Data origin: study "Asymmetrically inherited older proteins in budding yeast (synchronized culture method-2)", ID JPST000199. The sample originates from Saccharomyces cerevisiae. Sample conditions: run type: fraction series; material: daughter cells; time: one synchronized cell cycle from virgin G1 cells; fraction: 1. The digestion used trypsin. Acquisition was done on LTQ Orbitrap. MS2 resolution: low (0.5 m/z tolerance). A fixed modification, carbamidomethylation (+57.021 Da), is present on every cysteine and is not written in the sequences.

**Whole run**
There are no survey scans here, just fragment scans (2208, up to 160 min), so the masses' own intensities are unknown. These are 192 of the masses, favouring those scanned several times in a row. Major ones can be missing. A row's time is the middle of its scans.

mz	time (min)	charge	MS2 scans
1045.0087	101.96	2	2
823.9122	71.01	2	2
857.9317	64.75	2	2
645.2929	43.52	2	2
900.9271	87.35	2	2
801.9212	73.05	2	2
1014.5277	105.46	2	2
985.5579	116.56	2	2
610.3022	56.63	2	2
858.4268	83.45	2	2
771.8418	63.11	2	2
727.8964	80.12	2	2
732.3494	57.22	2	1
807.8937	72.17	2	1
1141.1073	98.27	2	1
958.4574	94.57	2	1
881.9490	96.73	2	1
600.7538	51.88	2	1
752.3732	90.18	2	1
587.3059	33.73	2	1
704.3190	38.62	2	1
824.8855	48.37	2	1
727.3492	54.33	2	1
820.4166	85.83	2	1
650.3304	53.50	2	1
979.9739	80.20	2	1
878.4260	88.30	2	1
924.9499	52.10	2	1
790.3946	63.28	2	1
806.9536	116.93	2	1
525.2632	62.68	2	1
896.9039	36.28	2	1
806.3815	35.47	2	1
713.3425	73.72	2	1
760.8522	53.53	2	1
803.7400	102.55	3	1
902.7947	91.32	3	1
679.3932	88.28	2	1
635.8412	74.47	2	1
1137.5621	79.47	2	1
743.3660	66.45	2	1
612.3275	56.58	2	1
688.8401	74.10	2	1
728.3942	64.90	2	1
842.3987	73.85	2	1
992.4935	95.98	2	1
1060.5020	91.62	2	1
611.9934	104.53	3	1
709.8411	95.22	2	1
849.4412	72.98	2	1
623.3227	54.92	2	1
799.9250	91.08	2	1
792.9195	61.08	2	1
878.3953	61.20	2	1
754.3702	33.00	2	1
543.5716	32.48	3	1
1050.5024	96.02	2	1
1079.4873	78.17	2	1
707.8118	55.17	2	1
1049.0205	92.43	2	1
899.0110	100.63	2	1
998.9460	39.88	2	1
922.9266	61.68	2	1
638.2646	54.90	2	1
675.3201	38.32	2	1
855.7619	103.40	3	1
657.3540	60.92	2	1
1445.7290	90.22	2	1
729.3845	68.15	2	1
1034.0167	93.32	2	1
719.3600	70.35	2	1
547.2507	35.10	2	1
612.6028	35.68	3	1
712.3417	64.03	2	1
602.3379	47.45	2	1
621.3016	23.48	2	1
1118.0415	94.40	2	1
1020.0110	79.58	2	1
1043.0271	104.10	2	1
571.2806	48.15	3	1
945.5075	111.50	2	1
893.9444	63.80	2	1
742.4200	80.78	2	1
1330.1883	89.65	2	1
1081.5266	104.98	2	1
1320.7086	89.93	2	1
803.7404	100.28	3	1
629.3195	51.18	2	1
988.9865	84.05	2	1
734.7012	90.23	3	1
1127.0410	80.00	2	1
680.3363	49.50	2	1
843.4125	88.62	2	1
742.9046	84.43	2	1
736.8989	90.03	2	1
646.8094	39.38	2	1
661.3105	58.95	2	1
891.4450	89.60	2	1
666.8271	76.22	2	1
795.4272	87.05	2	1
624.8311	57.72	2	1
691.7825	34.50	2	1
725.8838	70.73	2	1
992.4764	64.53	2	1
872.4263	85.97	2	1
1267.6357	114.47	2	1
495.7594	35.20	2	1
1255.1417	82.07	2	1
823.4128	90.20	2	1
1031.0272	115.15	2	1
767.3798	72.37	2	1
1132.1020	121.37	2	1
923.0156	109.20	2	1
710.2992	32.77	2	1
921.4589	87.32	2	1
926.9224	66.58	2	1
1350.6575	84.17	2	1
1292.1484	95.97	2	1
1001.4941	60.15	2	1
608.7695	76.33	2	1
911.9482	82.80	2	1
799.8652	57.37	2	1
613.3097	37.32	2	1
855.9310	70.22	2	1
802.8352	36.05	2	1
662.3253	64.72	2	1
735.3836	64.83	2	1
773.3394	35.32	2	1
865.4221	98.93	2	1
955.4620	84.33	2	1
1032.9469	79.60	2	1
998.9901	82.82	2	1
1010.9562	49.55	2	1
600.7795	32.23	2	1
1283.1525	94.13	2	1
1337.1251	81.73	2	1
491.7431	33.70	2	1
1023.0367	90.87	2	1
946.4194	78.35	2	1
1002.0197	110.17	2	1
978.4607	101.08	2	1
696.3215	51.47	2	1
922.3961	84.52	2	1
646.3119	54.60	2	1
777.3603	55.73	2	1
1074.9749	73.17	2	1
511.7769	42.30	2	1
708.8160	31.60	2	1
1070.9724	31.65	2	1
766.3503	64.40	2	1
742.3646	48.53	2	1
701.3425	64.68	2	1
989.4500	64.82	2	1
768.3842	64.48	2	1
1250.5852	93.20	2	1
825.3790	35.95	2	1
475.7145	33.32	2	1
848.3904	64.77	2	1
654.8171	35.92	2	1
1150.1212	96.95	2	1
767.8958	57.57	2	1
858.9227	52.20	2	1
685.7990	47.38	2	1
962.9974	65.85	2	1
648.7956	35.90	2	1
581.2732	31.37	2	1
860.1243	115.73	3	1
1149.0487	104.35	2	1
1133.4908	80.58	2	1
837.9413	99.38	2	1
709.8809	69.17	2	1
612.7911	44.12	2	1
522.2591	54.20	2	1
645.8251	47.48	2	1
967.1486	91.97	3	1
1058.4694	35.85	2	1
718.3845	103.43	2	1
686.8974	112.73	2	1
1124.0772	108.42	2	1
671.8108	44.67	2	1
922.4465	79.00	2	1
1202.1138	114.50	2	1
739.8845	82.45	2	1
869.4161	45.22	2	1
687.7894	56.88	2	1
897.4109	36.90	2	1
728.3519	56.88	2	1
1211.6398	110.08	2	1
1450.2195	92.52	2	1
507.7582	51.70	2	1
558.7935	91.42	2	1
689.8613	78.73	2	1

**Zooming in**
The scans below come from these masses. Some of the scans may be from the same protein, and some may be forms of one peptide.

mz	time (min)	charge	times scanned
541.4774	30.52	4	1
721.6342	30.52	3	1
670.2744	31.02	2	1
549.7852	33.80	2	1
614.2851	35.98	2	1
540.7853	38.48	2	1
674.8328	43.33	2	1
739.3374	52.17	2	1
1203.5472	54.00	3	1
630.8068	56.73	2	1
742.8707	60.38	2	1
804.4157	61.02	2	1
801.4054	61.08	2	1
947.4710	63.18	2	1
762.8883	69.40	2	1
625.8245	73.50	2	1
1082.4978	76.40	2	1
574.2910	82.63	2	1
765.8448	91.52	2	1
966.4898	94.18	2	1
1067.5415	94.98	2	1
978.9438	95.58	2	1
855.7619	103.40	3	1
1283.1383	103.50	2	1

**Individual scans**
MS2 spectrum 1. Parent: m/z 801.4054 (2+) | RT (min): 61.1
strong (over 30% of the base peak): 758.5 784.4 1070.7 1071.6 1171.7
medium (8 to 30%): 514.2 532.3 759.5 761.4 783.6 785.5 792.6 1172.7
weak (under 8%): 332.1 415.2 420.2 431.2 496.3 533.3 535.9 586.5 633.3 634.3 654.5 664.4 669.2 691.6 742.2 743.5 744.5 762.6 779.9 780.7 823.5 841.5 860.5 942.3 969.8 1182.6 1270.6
Assigned peaks:
y4: 420.2
y6: 633.3
y7: 761.4
y8: 860.5
y10: 1070.7
y10++: 535.9
y11: 1171.7
y11++: 586.5
y12: 1270.6
b3: 332.1
b4: 431.2
b5: 532.3
b8: 841.5
b11: 1182.6
y7-H2O: 743.5
b5-H2O: 514.2
b8-H2O: 823.5
precursor-H2O++: 792.6
b5 isotope: 533.3
y6 isotope: 634.3
y7 isotope: 762.6
y10 isotope: 1071.6
y11 isotope: 1172.7
Top hit: SDEVTPLVQNVTGDK
Estimated probability: 99%
Protein: Threonine synthase (THR4, P16120)

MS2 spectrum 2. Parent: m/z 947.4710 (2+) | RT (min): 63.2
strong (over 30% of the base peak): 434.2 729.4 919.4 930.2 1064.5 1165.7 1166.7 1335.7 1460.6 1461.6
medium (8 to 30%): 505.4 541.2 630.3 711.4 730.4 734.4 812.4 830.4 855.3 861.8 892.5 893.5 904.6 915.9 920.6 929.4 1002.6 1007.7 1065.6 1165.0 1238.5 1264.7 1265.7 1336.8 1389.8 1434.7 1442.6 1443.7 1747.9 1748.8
Assigned peaks:
y4: 434.2
y5: 505.4
y7: 734.4
y9: 892.5
y10: 1007.7
y11: 1064.5
y12: 1165.7
y13: 1264.7
y14: 1335.7
y15: 1434.7
y19++: 919.4
b7: 630.3
b8: 729.4
b9: 830.4
b11: 1002.6
b16: 1460.6
b6-H2O: 541.2
b8-H2O: 711.4
b9-H2O: 812.4
b16-H2O: 1442.6
b16-NH3: 1443.7
b8 isotope: 730.4
y9 isotope: 893.5
y11 isotope: 1065.6
y12 isotope: 1166.7
y13 isotope: 1265.7
y14 isotope: 1336.8
b16 isotope: 1461.6
Top hit: GMGDVVAVTGDGTNDAPALK[Label:13C(6)]
Estimated probability: 99%
Protein: Calcium-transporting ATPase 2 (PMC1, P38929)

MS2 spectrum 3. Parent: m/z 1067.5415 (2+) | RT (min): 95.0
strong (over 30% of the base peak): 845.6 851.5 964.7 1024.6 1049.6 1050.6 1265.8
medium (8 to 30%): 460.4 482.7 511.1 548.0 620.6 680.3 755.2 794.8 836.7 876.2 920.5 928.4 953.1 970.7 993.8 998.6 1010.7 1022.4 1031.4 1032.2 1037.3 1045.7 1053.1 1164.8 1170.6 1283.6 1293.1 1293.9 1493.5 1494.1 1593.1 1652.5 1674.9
Assigned peaks:
y6: 680.3
y7: 794.8
y8: 851.5
y9: 964.7
y11: 1164.8
y14: 1494.1
y15: 1593.1
y16++: 845.6
b9: 970.7
b11: 1170.6
b12: 1283.6
y10-H2O: 1045.7
y16-H2O++: 836.7
b12-H2O: 1265.8
Top hit: DEAEPVTVETVIGNLTNNGR[Label:13C(6)]
Estimated probability: 90%
Protein: S-methyl-5'-thioadenosine phosphorylase (MEU1, Q07938)

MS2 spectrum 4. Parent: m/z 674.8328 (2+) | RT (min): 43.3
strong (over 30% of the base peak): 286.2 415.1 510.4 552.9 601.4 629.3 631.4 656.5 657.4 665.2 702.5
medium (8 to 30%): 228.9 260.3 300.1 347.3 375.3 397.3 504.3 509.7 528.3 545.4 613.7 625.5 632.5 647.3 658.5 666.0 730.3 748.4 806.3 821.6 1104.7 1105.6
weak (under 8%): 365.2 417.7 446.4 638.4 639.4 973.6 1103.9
Assigned peaks:
y4: 510.4
y7: 821.6
y9++: 504.3
y10: 1104.7
y10++: 552.9
b5: 528.3
y10 isotope: 1105.6
Top hit: EDPDALTPEEVK[Label:13C(6)]
Estimated probability: 30%
Protein: C-1-tetrahydrofolate synthase, mitochondrial (MIS1, P09440), if the peptide is right

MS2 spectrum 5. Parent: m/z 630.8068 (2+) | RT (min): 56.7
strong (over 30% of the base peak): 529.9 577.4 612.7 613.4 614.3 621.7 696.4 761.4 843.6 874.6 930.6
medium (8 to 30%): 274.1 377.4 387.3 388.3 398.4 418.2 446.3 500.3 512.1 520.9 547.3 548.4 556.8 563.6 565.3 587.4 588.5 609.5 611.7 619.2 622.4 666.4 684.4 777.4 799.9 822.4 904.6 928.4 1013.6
Assigned peaks:
y6: 696.4
y7: 843.6
y8: 930.6
y9++: 529.9
b4: 418.2
b5: 565.3
b5-H2O: 547.3
precursor-H2O++: 621.7
Top hit: DSQSFLDDTVK[Label:13C(6)]
Estimated probability: 75%
Protein: Activator of stress genes 1 (ASG1, P40467), if the peptide is right

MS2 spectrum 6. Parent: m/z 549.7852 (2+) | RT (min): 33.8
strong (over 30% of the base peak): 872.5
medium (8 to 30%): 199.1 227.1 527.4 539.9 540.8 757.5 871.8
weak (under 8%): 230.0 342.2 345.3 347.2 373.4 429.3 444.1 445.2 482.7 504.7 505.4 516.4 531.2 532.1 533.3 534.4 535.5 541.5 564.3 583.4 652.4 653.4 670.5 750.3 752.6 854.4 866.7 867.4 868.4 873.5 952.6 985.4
Assigned peaks:
y5: 583.4
y6: 670.5
y7: 757.5
y8: 872.5
y9: 985.4
b2: 227.1
b3: 342.2
b4: 429.3
b5: 516.4
y6-H2O: 652.4
y6-NH3: 653.4
y8-H2O: 854.4
a2: 199.1
precursor-H2O++: 540.8
y8 isotope: 873.5
Top hit: IIDSSSDLDK[Label:13C(6)]
Estimated probability: 99%
Protein: Leucine--tRNA ligase, cytoplasmic (CDC60, P26637)

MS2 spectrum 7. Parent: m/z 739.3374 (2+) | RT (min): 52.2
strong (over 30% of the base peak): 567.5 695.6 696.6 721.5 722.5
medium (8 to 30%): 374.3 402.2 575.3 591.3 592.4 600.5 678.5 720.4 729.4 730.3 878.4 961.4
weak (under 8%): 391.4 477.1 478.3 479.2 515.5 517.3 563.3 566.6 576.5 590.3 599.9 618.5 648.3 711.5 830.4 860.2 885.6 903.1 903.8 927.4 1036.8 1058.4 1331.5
Assigned peaks:
y5: 600.5
y6: 729.4
y7: 830.4
y8: 961.4
b4: 517.3
b5: 648.3
b7: 878.4
b11: 1331.5
y6-H2O: 711.5
b7-H2O: 860.2
Top hit: DCLQMTEPQDIK
Estimated probability: 90%
Protein: 25S rRNA (uridine(2843)-N(3))-methyltransferase (BMT6, Q12291)

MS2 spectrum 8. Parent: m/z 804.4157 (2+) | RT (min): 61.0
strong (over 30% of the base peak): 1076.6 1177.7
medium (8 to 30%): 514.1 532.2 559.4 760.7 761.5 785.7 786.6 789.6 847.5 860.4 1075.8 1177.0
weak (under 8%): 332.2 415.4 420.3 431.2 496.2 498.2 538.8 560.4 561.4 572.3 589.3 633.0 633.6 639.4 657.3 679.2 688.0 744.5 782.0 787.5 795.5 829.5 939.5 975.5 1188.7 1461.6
Relative to scan 1, this peptide measures about 6.02 Da heavier. Shared peaks include scan 1's b3, b4 and b5. Moved by the same mass, divided by the ion's charge: scan 1's y6 to 639.4, y10 to 1076.6, y10++ to 538.8, y11 to 1177.7, y11++ to 589.3.
Assigned peaks:
y6: 639.4
y10: 1076.6
y10++: 538.8
y11: 1177.7
y11++: 589.3
y14++: 760.7
b3: 332.2
b4: 431.2
b5: 532.2
b5-H2O: 514.1
precursor-H2O++: 795.5
Top hit: SDEVTPLVQNVTGDK[Label:13C(6)]
Estimated probability: 85%
Protein: Threonine synthase (THR4, P16120)

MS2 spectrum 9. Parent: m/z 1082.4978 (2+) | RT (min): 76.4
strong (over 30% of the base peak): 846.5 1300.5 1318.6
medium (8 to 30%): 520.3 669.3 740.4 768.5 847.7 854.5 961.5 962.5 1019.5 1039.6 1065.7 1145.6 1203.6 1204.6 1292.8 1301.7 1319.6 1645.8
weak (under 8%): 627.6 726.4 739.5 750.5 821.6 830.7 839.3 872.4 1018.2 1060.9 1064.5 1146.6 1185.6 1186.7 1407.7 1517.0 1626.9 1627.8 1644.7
Assigned peaks:
y4: 520.3
y7: 846.5
y8: 961.5
y10: 1145.6
y11: 1292.8
y12: 1407.7
y14++: 830.7
y17++: 1018.2
b7: 872.4
b8: 1019.5
b10: 1203.6
b11: 1318.6
b14: 1644.7
y14-H2O++: 821.6
b6-H2O: 739.5
b7-H2O: 854.5
b10-H2O: 1185.6
b11-H2O: 1300.5
b14-H2O: 1626.9
y7 isotope: 847.7
y10 isotope: 1146.6
b10-H2O isotope: 1186.7
b10 isotope: 1204.6
b11-H2O isotope: 1301.7
b11 isotope: 1319.6
Top hit: EVFEDHDFAIDPTQPEFK
Estimated probability: 99%
Protein: Pre-rRNA-processing protein ESF1 (ESF1, Q06344)

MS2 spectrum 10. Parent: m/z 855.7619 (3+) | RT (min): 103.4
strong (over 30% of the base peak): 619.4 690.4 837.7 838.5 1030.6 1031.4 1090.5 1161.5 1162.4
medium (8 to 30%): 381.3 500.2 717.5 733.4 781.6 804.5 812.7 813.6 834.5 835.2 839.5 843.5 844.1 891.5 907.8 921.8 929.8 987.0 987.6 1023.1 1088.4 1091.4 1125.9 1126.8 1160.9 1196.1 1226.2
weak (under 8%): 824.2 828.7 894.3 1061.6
Assigned peaks:
y6: 733.4
y7: 804.5
y8: 891.5
y10: 1061.6
b10: 987.6
b14++: 717.5
b17++: 837.7
b24++: 1196.1
Top hit: TGTLTGEDLVFEGLAGISADSENIR
Estimated probability: 90%
Protein: Endoplasmic reticulum transmembrane helix translocase (SPF1, P39986)

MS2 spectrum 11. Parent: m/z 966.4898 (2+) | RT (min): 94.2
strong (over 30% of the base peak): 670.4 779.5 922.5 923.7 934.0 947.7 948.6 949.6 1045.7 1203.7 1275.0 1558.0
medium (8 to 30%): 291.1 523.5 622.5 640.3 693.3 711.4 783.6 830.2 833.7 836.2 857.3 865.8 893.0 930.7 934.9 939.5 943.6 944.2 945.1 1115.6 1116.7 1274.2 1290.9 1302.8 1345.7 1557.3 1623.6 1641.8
Assigned peaks:
y5: 523.5
y6: 670.4
y7: 783.6
y8: 930.7
y9: 1045.7
y10: 1116.7
y11: 1203.7
y12: 1275.0
y13: 1345.7
y15: 1558.0
y15++: 779.5
y16++: 830.2
y16-NH3: 1641.8
b7-H2O: 640.3
b8-H2O: 711.4
Top hit: EGSTPDAASADFIFLIGSK[Label:13C(6)]
Estimated probability: 99%
Protein: Importin beta SMX1 (SXM1, Q04175)

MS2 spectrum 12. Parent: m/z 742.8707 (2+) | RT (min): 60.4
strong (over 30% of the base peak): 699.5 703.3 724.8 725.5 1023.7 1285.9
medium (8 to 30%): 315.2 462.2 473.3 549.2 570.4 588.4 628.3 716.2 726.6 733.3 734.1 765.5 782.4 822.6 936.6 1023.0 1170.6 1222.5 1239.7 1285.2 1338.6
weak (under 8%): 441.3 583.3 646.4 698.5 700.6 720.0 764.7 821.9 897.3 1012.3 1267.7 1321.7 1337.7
Assigned peaks:
y7: 822.6
y8: 936.6
y9: 1023.7
y10: 1170.6
y11: 1285.9
b3: 315.2
b4: 462.2
b5: 549.2
y11-H2O: 1267.7
y12-H2O++: 698.5
b6-NH3: 646.4
precursor-H2O++: 734.1
Top hit: AQDFSNLDDNIVK[Label:13C(6)]
Estimated probability: 90%
Protein: Nucleoporin NIC96 (NIC96, P34077)

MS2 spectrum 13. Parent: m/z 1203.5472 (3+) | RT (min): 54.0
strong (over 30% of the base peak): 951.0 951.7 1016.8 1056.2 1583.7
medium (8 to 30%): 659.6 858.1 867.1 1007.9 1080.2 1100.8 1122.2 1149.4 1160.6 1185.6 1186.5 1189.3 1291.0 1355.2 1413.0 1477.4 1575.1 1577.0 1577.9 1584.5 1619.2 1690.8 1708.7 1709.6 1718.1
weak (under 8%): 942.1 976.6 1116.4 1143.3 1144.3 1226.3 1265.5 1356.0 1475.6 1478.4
Assigned peaks:
y7: 659.6
y10: 976.6
y16: 1577.0
y17++: 867.1
y19++: 951.0
y20++: 1016.8
y22++: 1100.8
y23++: 1149.4
y25++: 1226.3
y26++: 1291.0
y27++: 1355.2
y28++: 1413.0
y29++: 1477.4
y31++: 1583.7
y31+++: 1056.2
y32++: 1619.2
b16: 1708.7
b28++: 1475.6
b34++: 1718.1
y17-H2O++: 858.1
y19-H2O++: 942.1
b16-H2O: 1690.8
b16 isotope: 1709.6
Top hit: EDQAPDEDEEGPPPAMPARPTATTETTDATAAAVR
Estimated probability: 99%
Protein: Actin cytoskeleton-regulatory complex protein SLA1 (SLA1, P32790)

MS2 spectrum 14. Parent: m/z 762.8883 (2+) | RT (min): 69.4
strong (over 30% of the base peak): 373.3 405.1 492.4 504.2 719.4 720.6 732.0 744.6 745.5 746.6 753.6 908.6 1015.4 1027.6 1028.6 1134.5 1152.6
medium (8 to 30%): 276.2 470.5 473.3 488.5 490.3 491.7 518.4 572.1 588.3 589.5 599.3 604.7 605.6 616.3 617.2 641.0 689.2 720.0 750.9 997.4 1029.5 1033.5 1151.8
Assigned peaks:
y4: 492.4
y5: 605.6
y8: 908.6
y10: 1152.6
y11++: 641.0
b3: 373.3
b4: 504.2
b5: 617.2
b9: 1033.5
y5-NH3: 588.3
b5-H2O: 599.3
b9-H2O: 1015.4
a5: 589.5
precursor-H2O++: 753.6
Top hit: EDQMIDTSILPTR[Label:13C(6)]
Estimated probability: 98%
Protein: Mediator of RNA polymerase II transcription subunit 5 (NUT1, P53114)

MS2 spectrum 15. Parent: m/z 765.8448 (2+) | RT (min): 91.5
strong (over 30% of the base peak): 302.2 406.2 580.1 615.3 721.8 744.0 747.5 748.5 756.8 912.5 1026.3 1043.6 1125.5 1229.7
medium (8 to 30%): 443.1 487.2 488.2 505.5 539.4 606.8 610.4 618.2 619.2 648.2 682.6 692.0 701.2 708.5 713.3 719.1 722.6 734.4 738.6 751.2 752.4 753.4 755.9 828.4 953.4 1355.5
Assigned peaks:
y8: 912.5
y9: 1043.6
y10: 1229.7
y10++: 615.3
y11++: 708.5
b2: 302.2
b3: 488.2
b4: 619.2
y7-H2O: 734.4
precursor-H2O++: 756.8
Top hit: DWWMCQLVDSGK[Label:13C(6)]
Estimated probability: 90%
Protein: Actin cytoskeleton-regulatory complex protein SLA1 (SLA1, P32790)

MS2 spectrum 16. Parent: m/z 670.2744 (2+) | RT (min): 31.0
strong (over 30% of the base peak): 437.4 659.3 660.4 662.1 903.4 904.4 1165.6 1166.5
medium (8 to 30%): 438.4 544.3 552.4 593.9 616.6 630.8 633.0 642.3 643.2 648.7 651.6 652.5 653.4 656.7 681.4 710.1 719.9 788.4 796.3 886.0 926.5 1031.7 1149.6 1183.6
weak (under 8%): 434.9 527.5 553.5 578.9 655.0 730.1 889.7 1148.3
Assigned peaks:
y3: 437.4
y4: 552.4
y5: 681.4
y6: 796.3
y9: 1183.6
b4: 544.3
b5: 659.3
b6: 788.4
b7: 903.4
b9: 1165.6
b4-NH3: 527.5
b5-NH3: 642.3
b9-NH3: 1148.3
y3 isotope: 438.4
b5-NH3 isotope: 643.2
b5 isotope: 660.4
b7 isotope: 904.4
b9 isotope: 1166.5
Top hit: REEEDEDFDR
Estimated probability: 99%
Protein: Protein SPA2 (SPA2, P23201)

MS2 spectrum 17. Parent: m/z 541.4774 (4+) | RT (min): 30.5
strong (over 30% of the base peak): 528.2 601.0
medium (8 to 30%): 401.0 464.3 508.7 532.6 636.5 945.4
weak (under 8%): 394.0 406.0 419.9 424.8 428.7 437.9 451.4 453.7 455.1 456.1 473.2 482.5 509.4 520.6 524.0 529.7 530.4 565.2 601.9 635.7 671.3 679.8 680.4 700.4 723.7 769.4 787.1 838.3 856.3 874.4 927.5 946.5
Assigned peaks:
y5: 671.3
y8++: 508.7
y10++: 601.0
y10+++: 401.0
y11++: 636.5
y12++: 679.8
b6-H2O: 700.4
b8-H2O: 874.4
b9-H2O: 945.4
b9-H2O isotope: 946.5
Top hit: EESKEDSSAIADDDEEHKE
Estimated probability: 99%
Protein: La protein homolog (LHP1, P33399)

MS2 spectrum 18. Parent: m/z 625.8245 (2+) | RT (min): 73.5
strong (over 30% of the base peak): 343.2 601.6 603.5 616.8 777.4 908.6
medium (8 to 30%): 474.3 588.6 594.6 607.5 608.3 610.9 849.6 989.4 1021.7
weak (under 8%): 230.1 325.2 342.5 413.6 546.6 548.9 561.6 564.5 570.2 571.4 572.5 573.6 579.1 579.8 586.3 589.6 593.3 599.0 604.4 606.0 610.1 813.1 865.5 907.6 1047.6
Assigned peaks:
y7: 777.4
y8: 908.6
y9: 1021.7
b2: 230.1
b3: 343.2
b4: 474.3
precursor-H2O++: 616.8
Top hit: NDIMPEILDGK[Label:13C(6)]
Estimated probability: 99%
Protein: Nucleolar GTP-binding protein 1 (NOG1, Q02892)

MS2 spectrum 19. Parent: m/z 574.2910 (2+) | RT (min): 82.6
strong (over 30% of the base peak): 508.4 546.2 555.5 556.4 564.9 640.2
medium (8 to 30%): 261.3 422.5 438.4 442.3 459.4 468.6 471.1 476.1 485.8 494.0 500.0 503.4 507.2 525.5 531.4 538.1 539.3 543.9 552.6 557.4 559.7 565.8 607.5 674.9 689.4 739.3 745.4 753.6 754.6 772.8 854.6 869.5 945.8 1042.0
Assigned peaks:
y4: 508.4
y5: 607.5
y6: 754.6
y7: 869.5
b5: 640.2
b6: 739.3
b7: 854.6
b2-H2O: 261.3
precursor-H2O++: 564.9
Top hit: DYDFVVDLR[Label:13C(6)]
Estimated probability: 99%
Protein: U3 small nucleolar RNA-associated protein 22 (UTP22, P53254)

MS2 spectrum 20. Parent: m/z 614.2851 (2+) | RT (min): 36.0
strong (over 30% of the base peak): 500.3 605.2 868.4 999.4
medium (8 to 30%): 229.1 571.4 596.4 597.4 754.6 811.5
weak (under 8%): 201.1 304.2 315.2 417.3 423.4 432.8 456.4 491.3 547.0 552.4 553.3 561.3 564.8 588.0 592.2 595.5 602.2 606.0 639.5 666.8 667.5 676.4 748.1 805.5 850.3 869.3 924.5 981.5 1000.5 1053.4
Assigned peaks:
y3: 423.4
y4: 552.4
y5: 667.5
y6: 754.6
y7: 811.5
y8: 868.4
y9: 999.4
y9++: 500.3
y10++: 564.8
b2: 229.1
b4: 417.3
b6: 561.3
b7: 676.4
b8: 805.5
y9-H2O: 981.5
b5-H2O: 456.4
a2: 201.1
precursor-H2O++: 605.2
y4 isotope: 553.3
y8 isotope: 869.3
y9 isotope: 1000.5
Top hit: VEMGGSDELER[Label:13C(6)]
Estimated probability: 99%
Protein: Protein THP3 (THP3, Q12049)

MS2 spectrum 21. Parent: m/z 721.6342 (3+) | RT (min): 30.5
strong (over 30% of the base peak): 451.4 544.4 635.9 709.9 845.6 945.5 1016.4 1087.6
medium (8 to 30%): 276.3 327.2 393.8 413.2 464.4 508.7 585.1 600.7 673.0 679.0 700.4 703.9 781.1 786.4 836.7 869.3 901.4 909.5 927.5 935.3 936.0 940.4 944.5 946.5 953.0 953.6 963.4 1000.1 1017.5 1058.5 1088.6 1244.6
Assigned peaks:
y2: 276.3
y3: 413.2
y6: 786.4
y6++: 393.8
y7: 901.4
y7++: 451.4
y8: 1016.4
y8++: 508.7
y9: 1087.6
y9++: 544.4
y14++: 781.1
y15++: 845.6
y16++: 909.5
y17++: 953.0
y17+++: 635.9
y18+++: 679.0
b9: 963.4
b6-H2O: 700.4
b9-H2O: 945.5
b10-H2O: 1058.5
b12-H2O: 1244.6
y10++ or y16-H2O+++: 600.7
b18+++ or y18-H2O+++: 673.0
b9-H2O isotope: 946.5
y9 isotope: 1088.6
Top hit: EESKEDSSAIADDDEEHKE
Estimated probability: 99%
Protein: La protein homolog (LHP1, P33399)

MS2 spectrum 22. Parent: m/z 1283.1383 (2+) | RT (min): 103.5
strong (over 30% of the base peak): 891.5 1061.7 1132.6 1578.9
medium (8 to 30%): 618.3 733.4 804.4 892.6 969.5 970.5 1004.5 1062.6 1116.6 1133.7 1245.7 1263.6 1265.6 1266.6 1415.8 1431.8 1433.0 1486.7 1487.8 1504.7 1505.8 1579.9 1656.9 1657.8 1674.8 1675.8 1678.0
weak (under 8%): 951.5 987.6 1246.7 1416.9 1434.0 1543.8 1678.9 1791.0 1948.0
Same neutral mass as scan 10, at another charge and at about the same time. The peaks in common include that scan's b10, y6, y7, y8 and y10.
Assigned peaks:
y5: 618.3
y6: 733.4
y7: 804.4
y8: 891.5
y9: 1004.5
y10: 1061.7
y11: 1132.6
y12: 1245.7
y14: 1431.8
y15: 1578.9
y16: 1678.0
y17: 1791.0
b10: 987.6
b12: 1263.6
b15: 1504.7
b17: 1674.8
b20: 1948.0
b10-H2O: 969.5
b11-H2O: 1116.6
b14-H2O: 1415.8
b15-H2O: 1486.7
b16-H2O: 1543.8
b17-H2O: 1656.9
y8 isotope: 892.6
b10-H2O isotope: 970.5
y10 isotope: 1062.6
y11 isotope: 1133.7
y12 isotope: 1246.7
b14-H2O isotope: 1416.9
y14 isotope: 1433.0
b15-H2O isotope: 1487.8
b15 isotope: 1505.8
y15 isotope: 1579.9
b17-H2O isotope: 1657.8
b17 isotope: 1675.8
y16 isotope: 1678.9
Top hit: TGTLTGEDLVFEGLAGISADSENIR
Estimated probability: 99%
Protein: Endoplasmic reticulum transmembrane helix translocase (SPF1, P39986)

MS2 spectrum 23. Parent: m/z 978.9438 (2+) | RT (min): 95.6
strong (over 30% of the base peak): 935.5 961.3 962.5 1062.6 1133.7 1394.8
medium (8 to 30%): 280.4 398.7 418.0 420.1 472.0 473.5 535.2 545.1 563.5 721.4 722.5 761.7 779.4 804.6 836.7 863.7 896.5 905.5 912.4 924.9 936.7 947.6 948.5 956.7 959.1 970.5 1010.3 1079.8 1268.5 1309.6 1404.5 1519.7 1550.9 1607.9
Assigned peaks:
y6: 761.7
y7: 947.6
y8: 1062.6
y9: 1133.7
y11: 1394.8
y13: 1550.9
y14: 1607.9
y14++: 804.6
y16++: 905.5
b6: 563.5
b12: 1309.6
y16-H2O++: 896.5
b14-H2O: 1519.7
y7 isotope: 948.5
Top hit: FSDGGVCTADWLIDSWK
Estimated probability: 99%
Protein: Medium-chain fatty acid ethyl ester synthase/esterase 2 (EHT1, P38295)

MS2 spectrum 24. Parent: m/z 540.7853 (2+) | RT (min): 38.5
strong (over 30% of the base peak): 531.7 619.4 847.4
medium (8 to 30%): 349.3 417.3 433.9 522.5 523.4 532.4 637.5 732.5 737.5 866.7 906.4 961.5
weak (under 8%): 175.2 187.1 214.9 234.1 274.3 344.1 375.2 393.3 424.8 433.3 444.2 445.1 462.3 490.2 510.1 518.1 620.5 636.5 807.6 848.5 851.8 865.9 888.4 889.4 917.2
Assigned peaks:
y3: 393.3
y4: 522.5
y5: 636.5
y6: 737.5
y7: 866.7
y7++: 433.9
b3: 344.1
b4: 445.1
y3-H2O: 375.2
y5-NH3: 619.4
a2: 187.1
a4: 417.3
precursor-H2O++: 531.7
y5-NH3 isotope: 620.5
Top hit: DVETNELVR[Label:13C(6)]
Estimated probability: 99%
Protein: Glycerol-3-phosphate dehydrogenase, mitochondrial (GUT2, P32191)

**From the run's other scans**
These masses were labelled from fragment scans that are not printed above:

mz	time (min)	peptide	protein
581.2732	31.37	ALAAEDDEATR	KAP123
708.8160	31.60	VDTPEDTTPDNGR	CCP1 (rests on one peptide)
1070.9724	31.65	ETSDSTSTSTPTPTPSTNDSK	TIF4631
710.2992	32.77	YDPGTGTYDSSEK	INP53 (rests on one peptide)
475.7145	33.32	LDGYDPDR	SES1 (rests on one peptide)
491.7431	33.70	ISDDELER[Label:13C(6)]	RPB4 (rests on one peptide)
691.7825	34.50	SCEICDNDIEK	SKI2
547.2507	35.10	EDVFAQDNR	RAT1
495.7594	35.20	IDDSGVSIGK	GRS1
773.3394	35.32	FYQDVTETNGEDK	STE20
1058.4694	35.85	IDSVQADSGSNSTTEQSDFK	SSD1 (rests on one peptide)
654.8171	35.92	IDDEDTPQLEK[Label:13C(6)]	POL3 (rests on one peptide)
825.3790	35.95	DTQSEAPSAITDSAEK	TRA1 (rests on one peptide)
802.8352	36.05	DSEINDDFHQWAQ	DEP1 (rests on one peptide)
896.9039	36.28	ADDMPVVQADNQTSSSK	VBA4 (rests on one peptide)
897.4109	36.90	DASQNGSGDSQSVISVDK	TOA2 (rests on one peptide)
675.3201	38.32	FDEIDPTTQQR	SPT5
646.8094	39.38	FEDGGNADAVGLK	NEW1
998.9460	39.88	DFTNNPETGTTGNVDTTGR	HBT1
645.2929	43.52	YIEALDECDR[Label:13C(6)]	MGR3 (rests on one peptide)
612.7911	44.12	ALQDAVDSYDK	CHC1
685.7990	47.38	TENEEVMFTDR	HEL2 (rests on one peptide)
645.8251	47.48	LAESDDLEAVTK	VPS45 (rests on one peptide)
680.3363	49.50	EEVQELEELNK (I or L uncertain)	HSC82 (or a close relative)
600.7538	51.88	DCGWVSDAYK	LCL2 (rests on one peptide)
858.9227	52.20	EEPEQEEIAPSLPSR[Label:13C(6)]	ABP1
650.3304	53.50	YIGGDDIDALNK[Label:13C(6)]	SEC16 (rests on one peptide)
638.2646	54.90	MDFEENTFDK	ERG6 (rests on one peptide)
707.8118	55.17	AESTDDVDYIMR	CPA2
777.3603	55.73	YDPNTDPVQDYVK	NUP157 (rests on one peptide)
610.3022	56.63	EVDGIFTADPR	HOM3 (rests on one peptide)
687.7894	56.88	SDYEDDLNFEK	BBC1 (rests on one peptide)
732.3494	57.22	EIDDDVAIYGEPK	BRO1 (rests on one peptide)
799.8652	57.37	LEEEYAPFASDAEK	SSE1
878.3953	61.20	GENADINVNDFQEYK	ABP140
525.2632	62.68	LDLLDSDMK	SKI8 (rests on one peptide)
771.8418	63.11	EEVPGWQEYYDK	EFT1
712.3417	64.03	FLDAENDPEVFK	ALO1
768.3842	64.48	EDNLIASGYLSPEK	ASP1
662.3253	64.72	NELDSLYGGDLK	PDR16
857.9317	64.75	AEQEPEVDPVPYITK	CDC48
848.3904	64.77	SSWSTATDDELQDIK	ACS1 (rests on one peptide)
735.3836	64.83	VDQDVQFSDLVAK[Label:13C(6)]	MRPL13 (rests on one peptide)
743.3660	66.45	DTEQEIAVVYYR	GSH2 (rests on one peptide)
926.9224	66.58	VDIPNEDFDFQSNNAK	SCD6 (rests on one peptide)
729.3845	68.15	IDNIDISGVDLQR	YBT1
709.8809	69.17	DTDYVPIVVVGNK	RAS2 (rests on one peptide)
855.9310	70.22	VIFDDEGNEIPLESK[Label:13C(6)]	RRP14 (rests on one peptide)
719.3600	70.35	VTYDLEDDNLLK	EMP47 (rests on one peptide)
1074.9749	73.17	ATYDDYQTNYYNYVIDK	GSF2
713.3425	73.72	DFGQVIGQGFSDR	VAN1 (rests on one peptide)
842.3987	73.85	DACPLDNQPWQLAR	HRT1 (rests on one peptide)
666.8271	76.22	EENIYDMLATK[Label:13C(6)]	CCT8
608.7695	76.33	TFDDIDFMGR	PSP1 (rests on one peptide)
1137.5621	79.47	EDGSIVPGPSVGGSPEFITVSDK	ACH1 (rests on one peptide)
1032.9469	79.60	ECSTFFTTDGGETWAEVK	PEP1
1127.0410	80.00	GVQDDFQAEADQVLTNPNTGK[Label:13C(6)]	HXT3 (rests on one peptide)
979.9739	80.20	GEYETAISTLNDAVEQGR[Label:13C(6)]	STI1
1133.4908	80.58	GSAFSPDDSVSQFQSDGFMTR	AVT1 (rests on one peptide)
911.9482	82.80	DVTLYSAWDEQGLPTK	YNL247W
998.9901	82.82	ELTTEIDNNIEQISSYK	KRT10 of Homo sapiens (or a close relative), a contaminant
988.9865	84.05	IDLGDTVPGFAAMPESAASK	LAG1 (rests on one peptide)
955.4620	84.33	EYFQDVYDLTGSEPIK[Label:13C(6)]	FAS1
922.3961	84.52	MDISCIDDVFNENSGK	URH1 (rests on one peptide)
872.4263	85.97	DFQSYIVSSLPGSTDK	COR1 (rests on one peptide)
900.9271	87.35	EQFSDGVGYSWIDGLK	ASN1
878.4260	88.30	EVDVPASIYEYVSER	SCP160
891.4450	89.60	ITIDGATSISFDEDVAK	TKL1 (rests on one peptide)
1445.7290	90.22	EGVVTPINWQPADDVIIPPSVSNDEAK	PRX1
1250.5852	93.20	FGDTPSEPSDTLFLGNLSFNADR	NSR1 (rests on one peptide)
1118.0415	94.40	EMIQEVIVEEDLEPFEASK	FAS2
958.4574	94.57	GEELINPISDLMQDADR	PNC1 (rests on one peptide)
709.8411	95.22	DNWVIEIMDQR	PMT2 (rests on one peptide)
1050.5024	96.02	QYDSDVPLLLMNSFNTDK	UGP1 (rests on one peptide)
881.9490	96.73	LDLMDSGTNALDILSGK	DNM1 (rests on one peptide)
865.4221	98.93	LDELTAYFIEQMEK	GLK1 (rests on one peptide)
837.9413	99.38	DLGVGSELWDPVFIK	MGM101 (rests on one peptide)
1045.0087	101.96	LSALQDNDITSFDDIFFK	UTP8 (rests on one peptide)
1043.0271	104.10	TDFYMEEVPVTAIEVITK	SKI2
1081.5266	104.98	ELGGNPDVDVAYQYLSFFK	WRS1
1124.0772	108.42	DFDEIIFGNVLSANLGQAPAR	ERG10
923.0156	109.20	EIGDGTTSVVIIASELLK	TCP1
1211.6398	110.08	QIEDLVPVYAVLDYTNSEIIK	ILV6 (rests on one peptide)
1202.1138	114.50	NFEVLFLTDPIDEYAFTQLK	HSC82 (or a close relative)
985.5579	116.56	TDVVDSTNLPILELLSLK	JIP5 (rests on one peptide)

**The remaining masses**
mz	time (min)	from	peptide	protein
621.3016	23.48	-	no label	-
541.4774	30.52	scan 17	EESKEDSSAIADDDEEHKE	LHP1
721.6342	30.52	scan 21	EESKEDSSAIADDDEEHKE	LHP1
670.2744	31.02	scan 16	REEEDEDFDR	SPA2
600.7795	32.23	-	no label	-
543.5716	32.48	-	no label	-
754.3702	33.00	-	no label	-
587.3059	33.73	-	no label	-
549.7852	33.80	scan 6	IIDSSSDLDK[Label:13C(6)]	CDC60
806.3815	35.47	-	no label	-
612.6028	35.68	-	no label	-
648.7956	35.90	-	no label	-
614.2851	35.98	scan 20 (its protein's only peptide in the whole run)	VEMGGSDELER[Label:13C(6)]	THP3 (rests on one peptide)
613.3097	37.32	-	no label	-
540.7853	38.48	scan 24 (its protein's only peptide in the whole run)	DVETNELVR[Label:13C(6)]	GUT2 (rests on one peptide)
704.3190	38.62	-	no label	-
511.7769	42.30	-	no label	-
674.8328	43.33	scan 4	EDPDALTPEEVK[Label:13C(6)] (only a guess)	MIS1, if the peptide is right
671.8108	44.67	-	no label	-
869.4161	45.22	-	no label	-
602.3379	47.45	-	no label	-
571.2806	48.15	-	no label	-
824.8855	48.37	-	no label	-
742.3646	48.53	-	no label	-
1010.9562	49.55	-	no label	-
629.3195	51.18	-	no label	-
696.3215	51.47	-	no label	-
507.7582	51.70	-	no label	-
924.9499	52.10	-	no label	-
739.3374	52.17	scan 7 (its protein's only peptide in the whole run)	DCLQMTEPQDIK	BMT6 (rests on one peptide)
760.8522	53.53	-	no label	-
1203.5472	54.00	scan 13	EDQAPDEDEEGPPPAMPARPTATTETTDATAAAVR	SLA1
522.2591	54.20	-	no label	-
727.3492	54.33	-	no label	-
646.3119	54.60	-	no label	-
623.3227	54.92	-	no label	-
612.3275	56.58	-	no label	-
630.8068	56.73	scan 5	DSQSFLDDTVK[Label:13C(6)] (uncertain)	ASG1, if the peptide is right
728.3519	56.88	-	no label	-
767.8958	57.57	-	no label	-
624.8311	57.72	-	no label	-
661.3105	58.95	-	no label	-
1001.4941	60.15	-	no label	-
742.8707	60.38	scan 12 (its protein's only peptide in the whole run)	AQDFSNLDDNIVK[Label:13C(6)]	NIC96 (rests on one peptide)
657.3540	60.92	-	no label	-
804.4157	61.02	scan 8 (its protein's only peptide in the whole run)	SDEVTPLVQNVTGDK[Label:13C(6)]	THR4 (rests on one peptide)
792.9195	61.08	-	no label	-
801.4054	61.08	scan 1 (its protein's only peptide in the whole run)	SDEVTPLVQNVTGDK	THR4 (rests on one peptide)
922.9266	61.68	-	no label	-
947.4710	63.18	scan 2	GMGDVVAVTGDGTNDAPALK[Label:13C(6)]	PMC1
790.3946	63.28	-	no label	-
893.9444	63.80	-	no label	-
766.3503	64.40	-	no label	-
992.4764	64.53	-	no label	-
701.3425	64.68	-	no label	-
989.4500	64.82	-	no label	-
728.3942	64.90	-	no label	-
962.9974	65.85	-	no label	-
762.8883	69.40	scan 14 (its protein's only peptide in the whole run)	EDQMIDTSILPTR[Label:13C(6)]	NUT1 (rests on one peptide)
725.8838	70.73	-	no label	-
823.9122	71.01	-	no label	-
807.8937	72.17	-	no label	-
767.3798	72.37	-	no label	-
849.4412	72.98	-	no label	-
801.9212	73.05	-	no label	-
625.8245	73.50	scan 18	NDIMPEILDGK[Label:13C(6)]	NOG1
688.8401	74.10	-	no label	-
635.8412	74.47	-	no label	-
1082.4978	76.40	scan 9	EVFEDHDFAIDPTQPEFK	ESF1
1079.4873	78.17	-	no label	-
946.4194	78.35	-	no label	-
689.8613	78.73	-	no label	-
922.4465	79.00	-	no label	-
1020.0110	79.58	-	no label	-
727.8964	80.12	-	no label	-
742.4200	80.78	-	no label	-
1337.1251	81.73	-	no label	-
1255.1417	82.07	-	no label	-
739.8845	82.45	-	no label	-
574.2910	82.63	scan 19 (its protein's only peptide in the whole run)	DYDFVVDLR[Label:13C(6)]	UTP22 (rests on one peptide)
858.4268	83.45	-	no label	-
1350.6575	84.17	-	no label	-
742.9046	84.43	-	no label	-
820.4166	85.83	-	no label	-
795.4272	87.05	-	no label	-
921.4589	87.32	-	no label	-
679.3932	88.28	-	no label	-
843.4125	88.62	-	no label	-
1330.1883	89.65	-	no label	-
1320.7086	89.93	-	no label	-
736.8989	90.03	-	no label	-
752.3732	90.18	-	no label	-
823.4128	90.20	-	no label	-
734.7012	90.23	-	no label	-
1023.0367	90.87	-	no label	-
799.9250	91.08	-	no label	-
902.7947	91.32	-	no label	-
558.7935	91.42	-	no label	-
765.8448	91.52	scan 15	DWWMCQLVDSGK[Label:13C(6)]	SLA1
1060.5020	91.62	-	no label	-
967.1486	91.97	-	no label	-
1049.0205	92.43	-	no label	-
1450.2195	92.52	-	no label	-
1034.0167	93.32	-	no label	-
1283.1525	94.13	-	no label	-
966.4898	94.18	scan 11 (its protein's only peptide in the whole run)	EGSTPDAASADFIFLIGSK[Label:13C(6)]	SXM1 (rests on one peptide)
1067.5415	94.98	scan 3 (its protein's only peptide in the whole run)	DEAEPVTVETVIGNLTNNGR[Label:13C(6)]	MEU1 (rests on one peptide)
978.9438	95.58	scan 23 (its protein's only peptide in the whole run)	FSDGGVCTADWLIDSWK	EHT1 (rests on one peptide)
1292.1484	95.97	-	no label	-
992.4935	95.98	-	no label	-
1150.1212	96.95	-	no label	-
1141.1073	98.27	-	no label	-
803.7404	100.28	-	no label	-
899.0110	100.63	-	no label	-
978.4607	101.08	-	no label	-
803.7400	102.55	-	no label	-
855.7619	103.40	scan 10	TGTLTGEDLVFEGLAGISADSENIR	SPF1
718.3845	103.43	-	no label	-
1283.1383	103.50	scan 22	TGTLTGEDLVFEGLAGISADSENIR	SPF1
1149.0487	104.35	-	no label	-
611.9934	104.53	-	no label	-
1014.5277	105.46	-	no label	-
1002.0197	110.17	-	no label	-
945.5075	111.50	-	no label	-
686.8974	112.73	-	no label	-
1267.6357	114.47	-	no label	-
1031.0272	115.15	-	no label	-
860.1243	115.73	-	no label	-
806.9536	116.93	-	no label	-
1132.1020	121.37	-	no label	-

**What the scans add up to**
- Scans 13 and 15: 2 peptides of Actin cytoskeleton-regulatory complex protein SLA1 (SLA1, P32790). These scans cover residues 182-216 and 390-401 of its 1244 residues.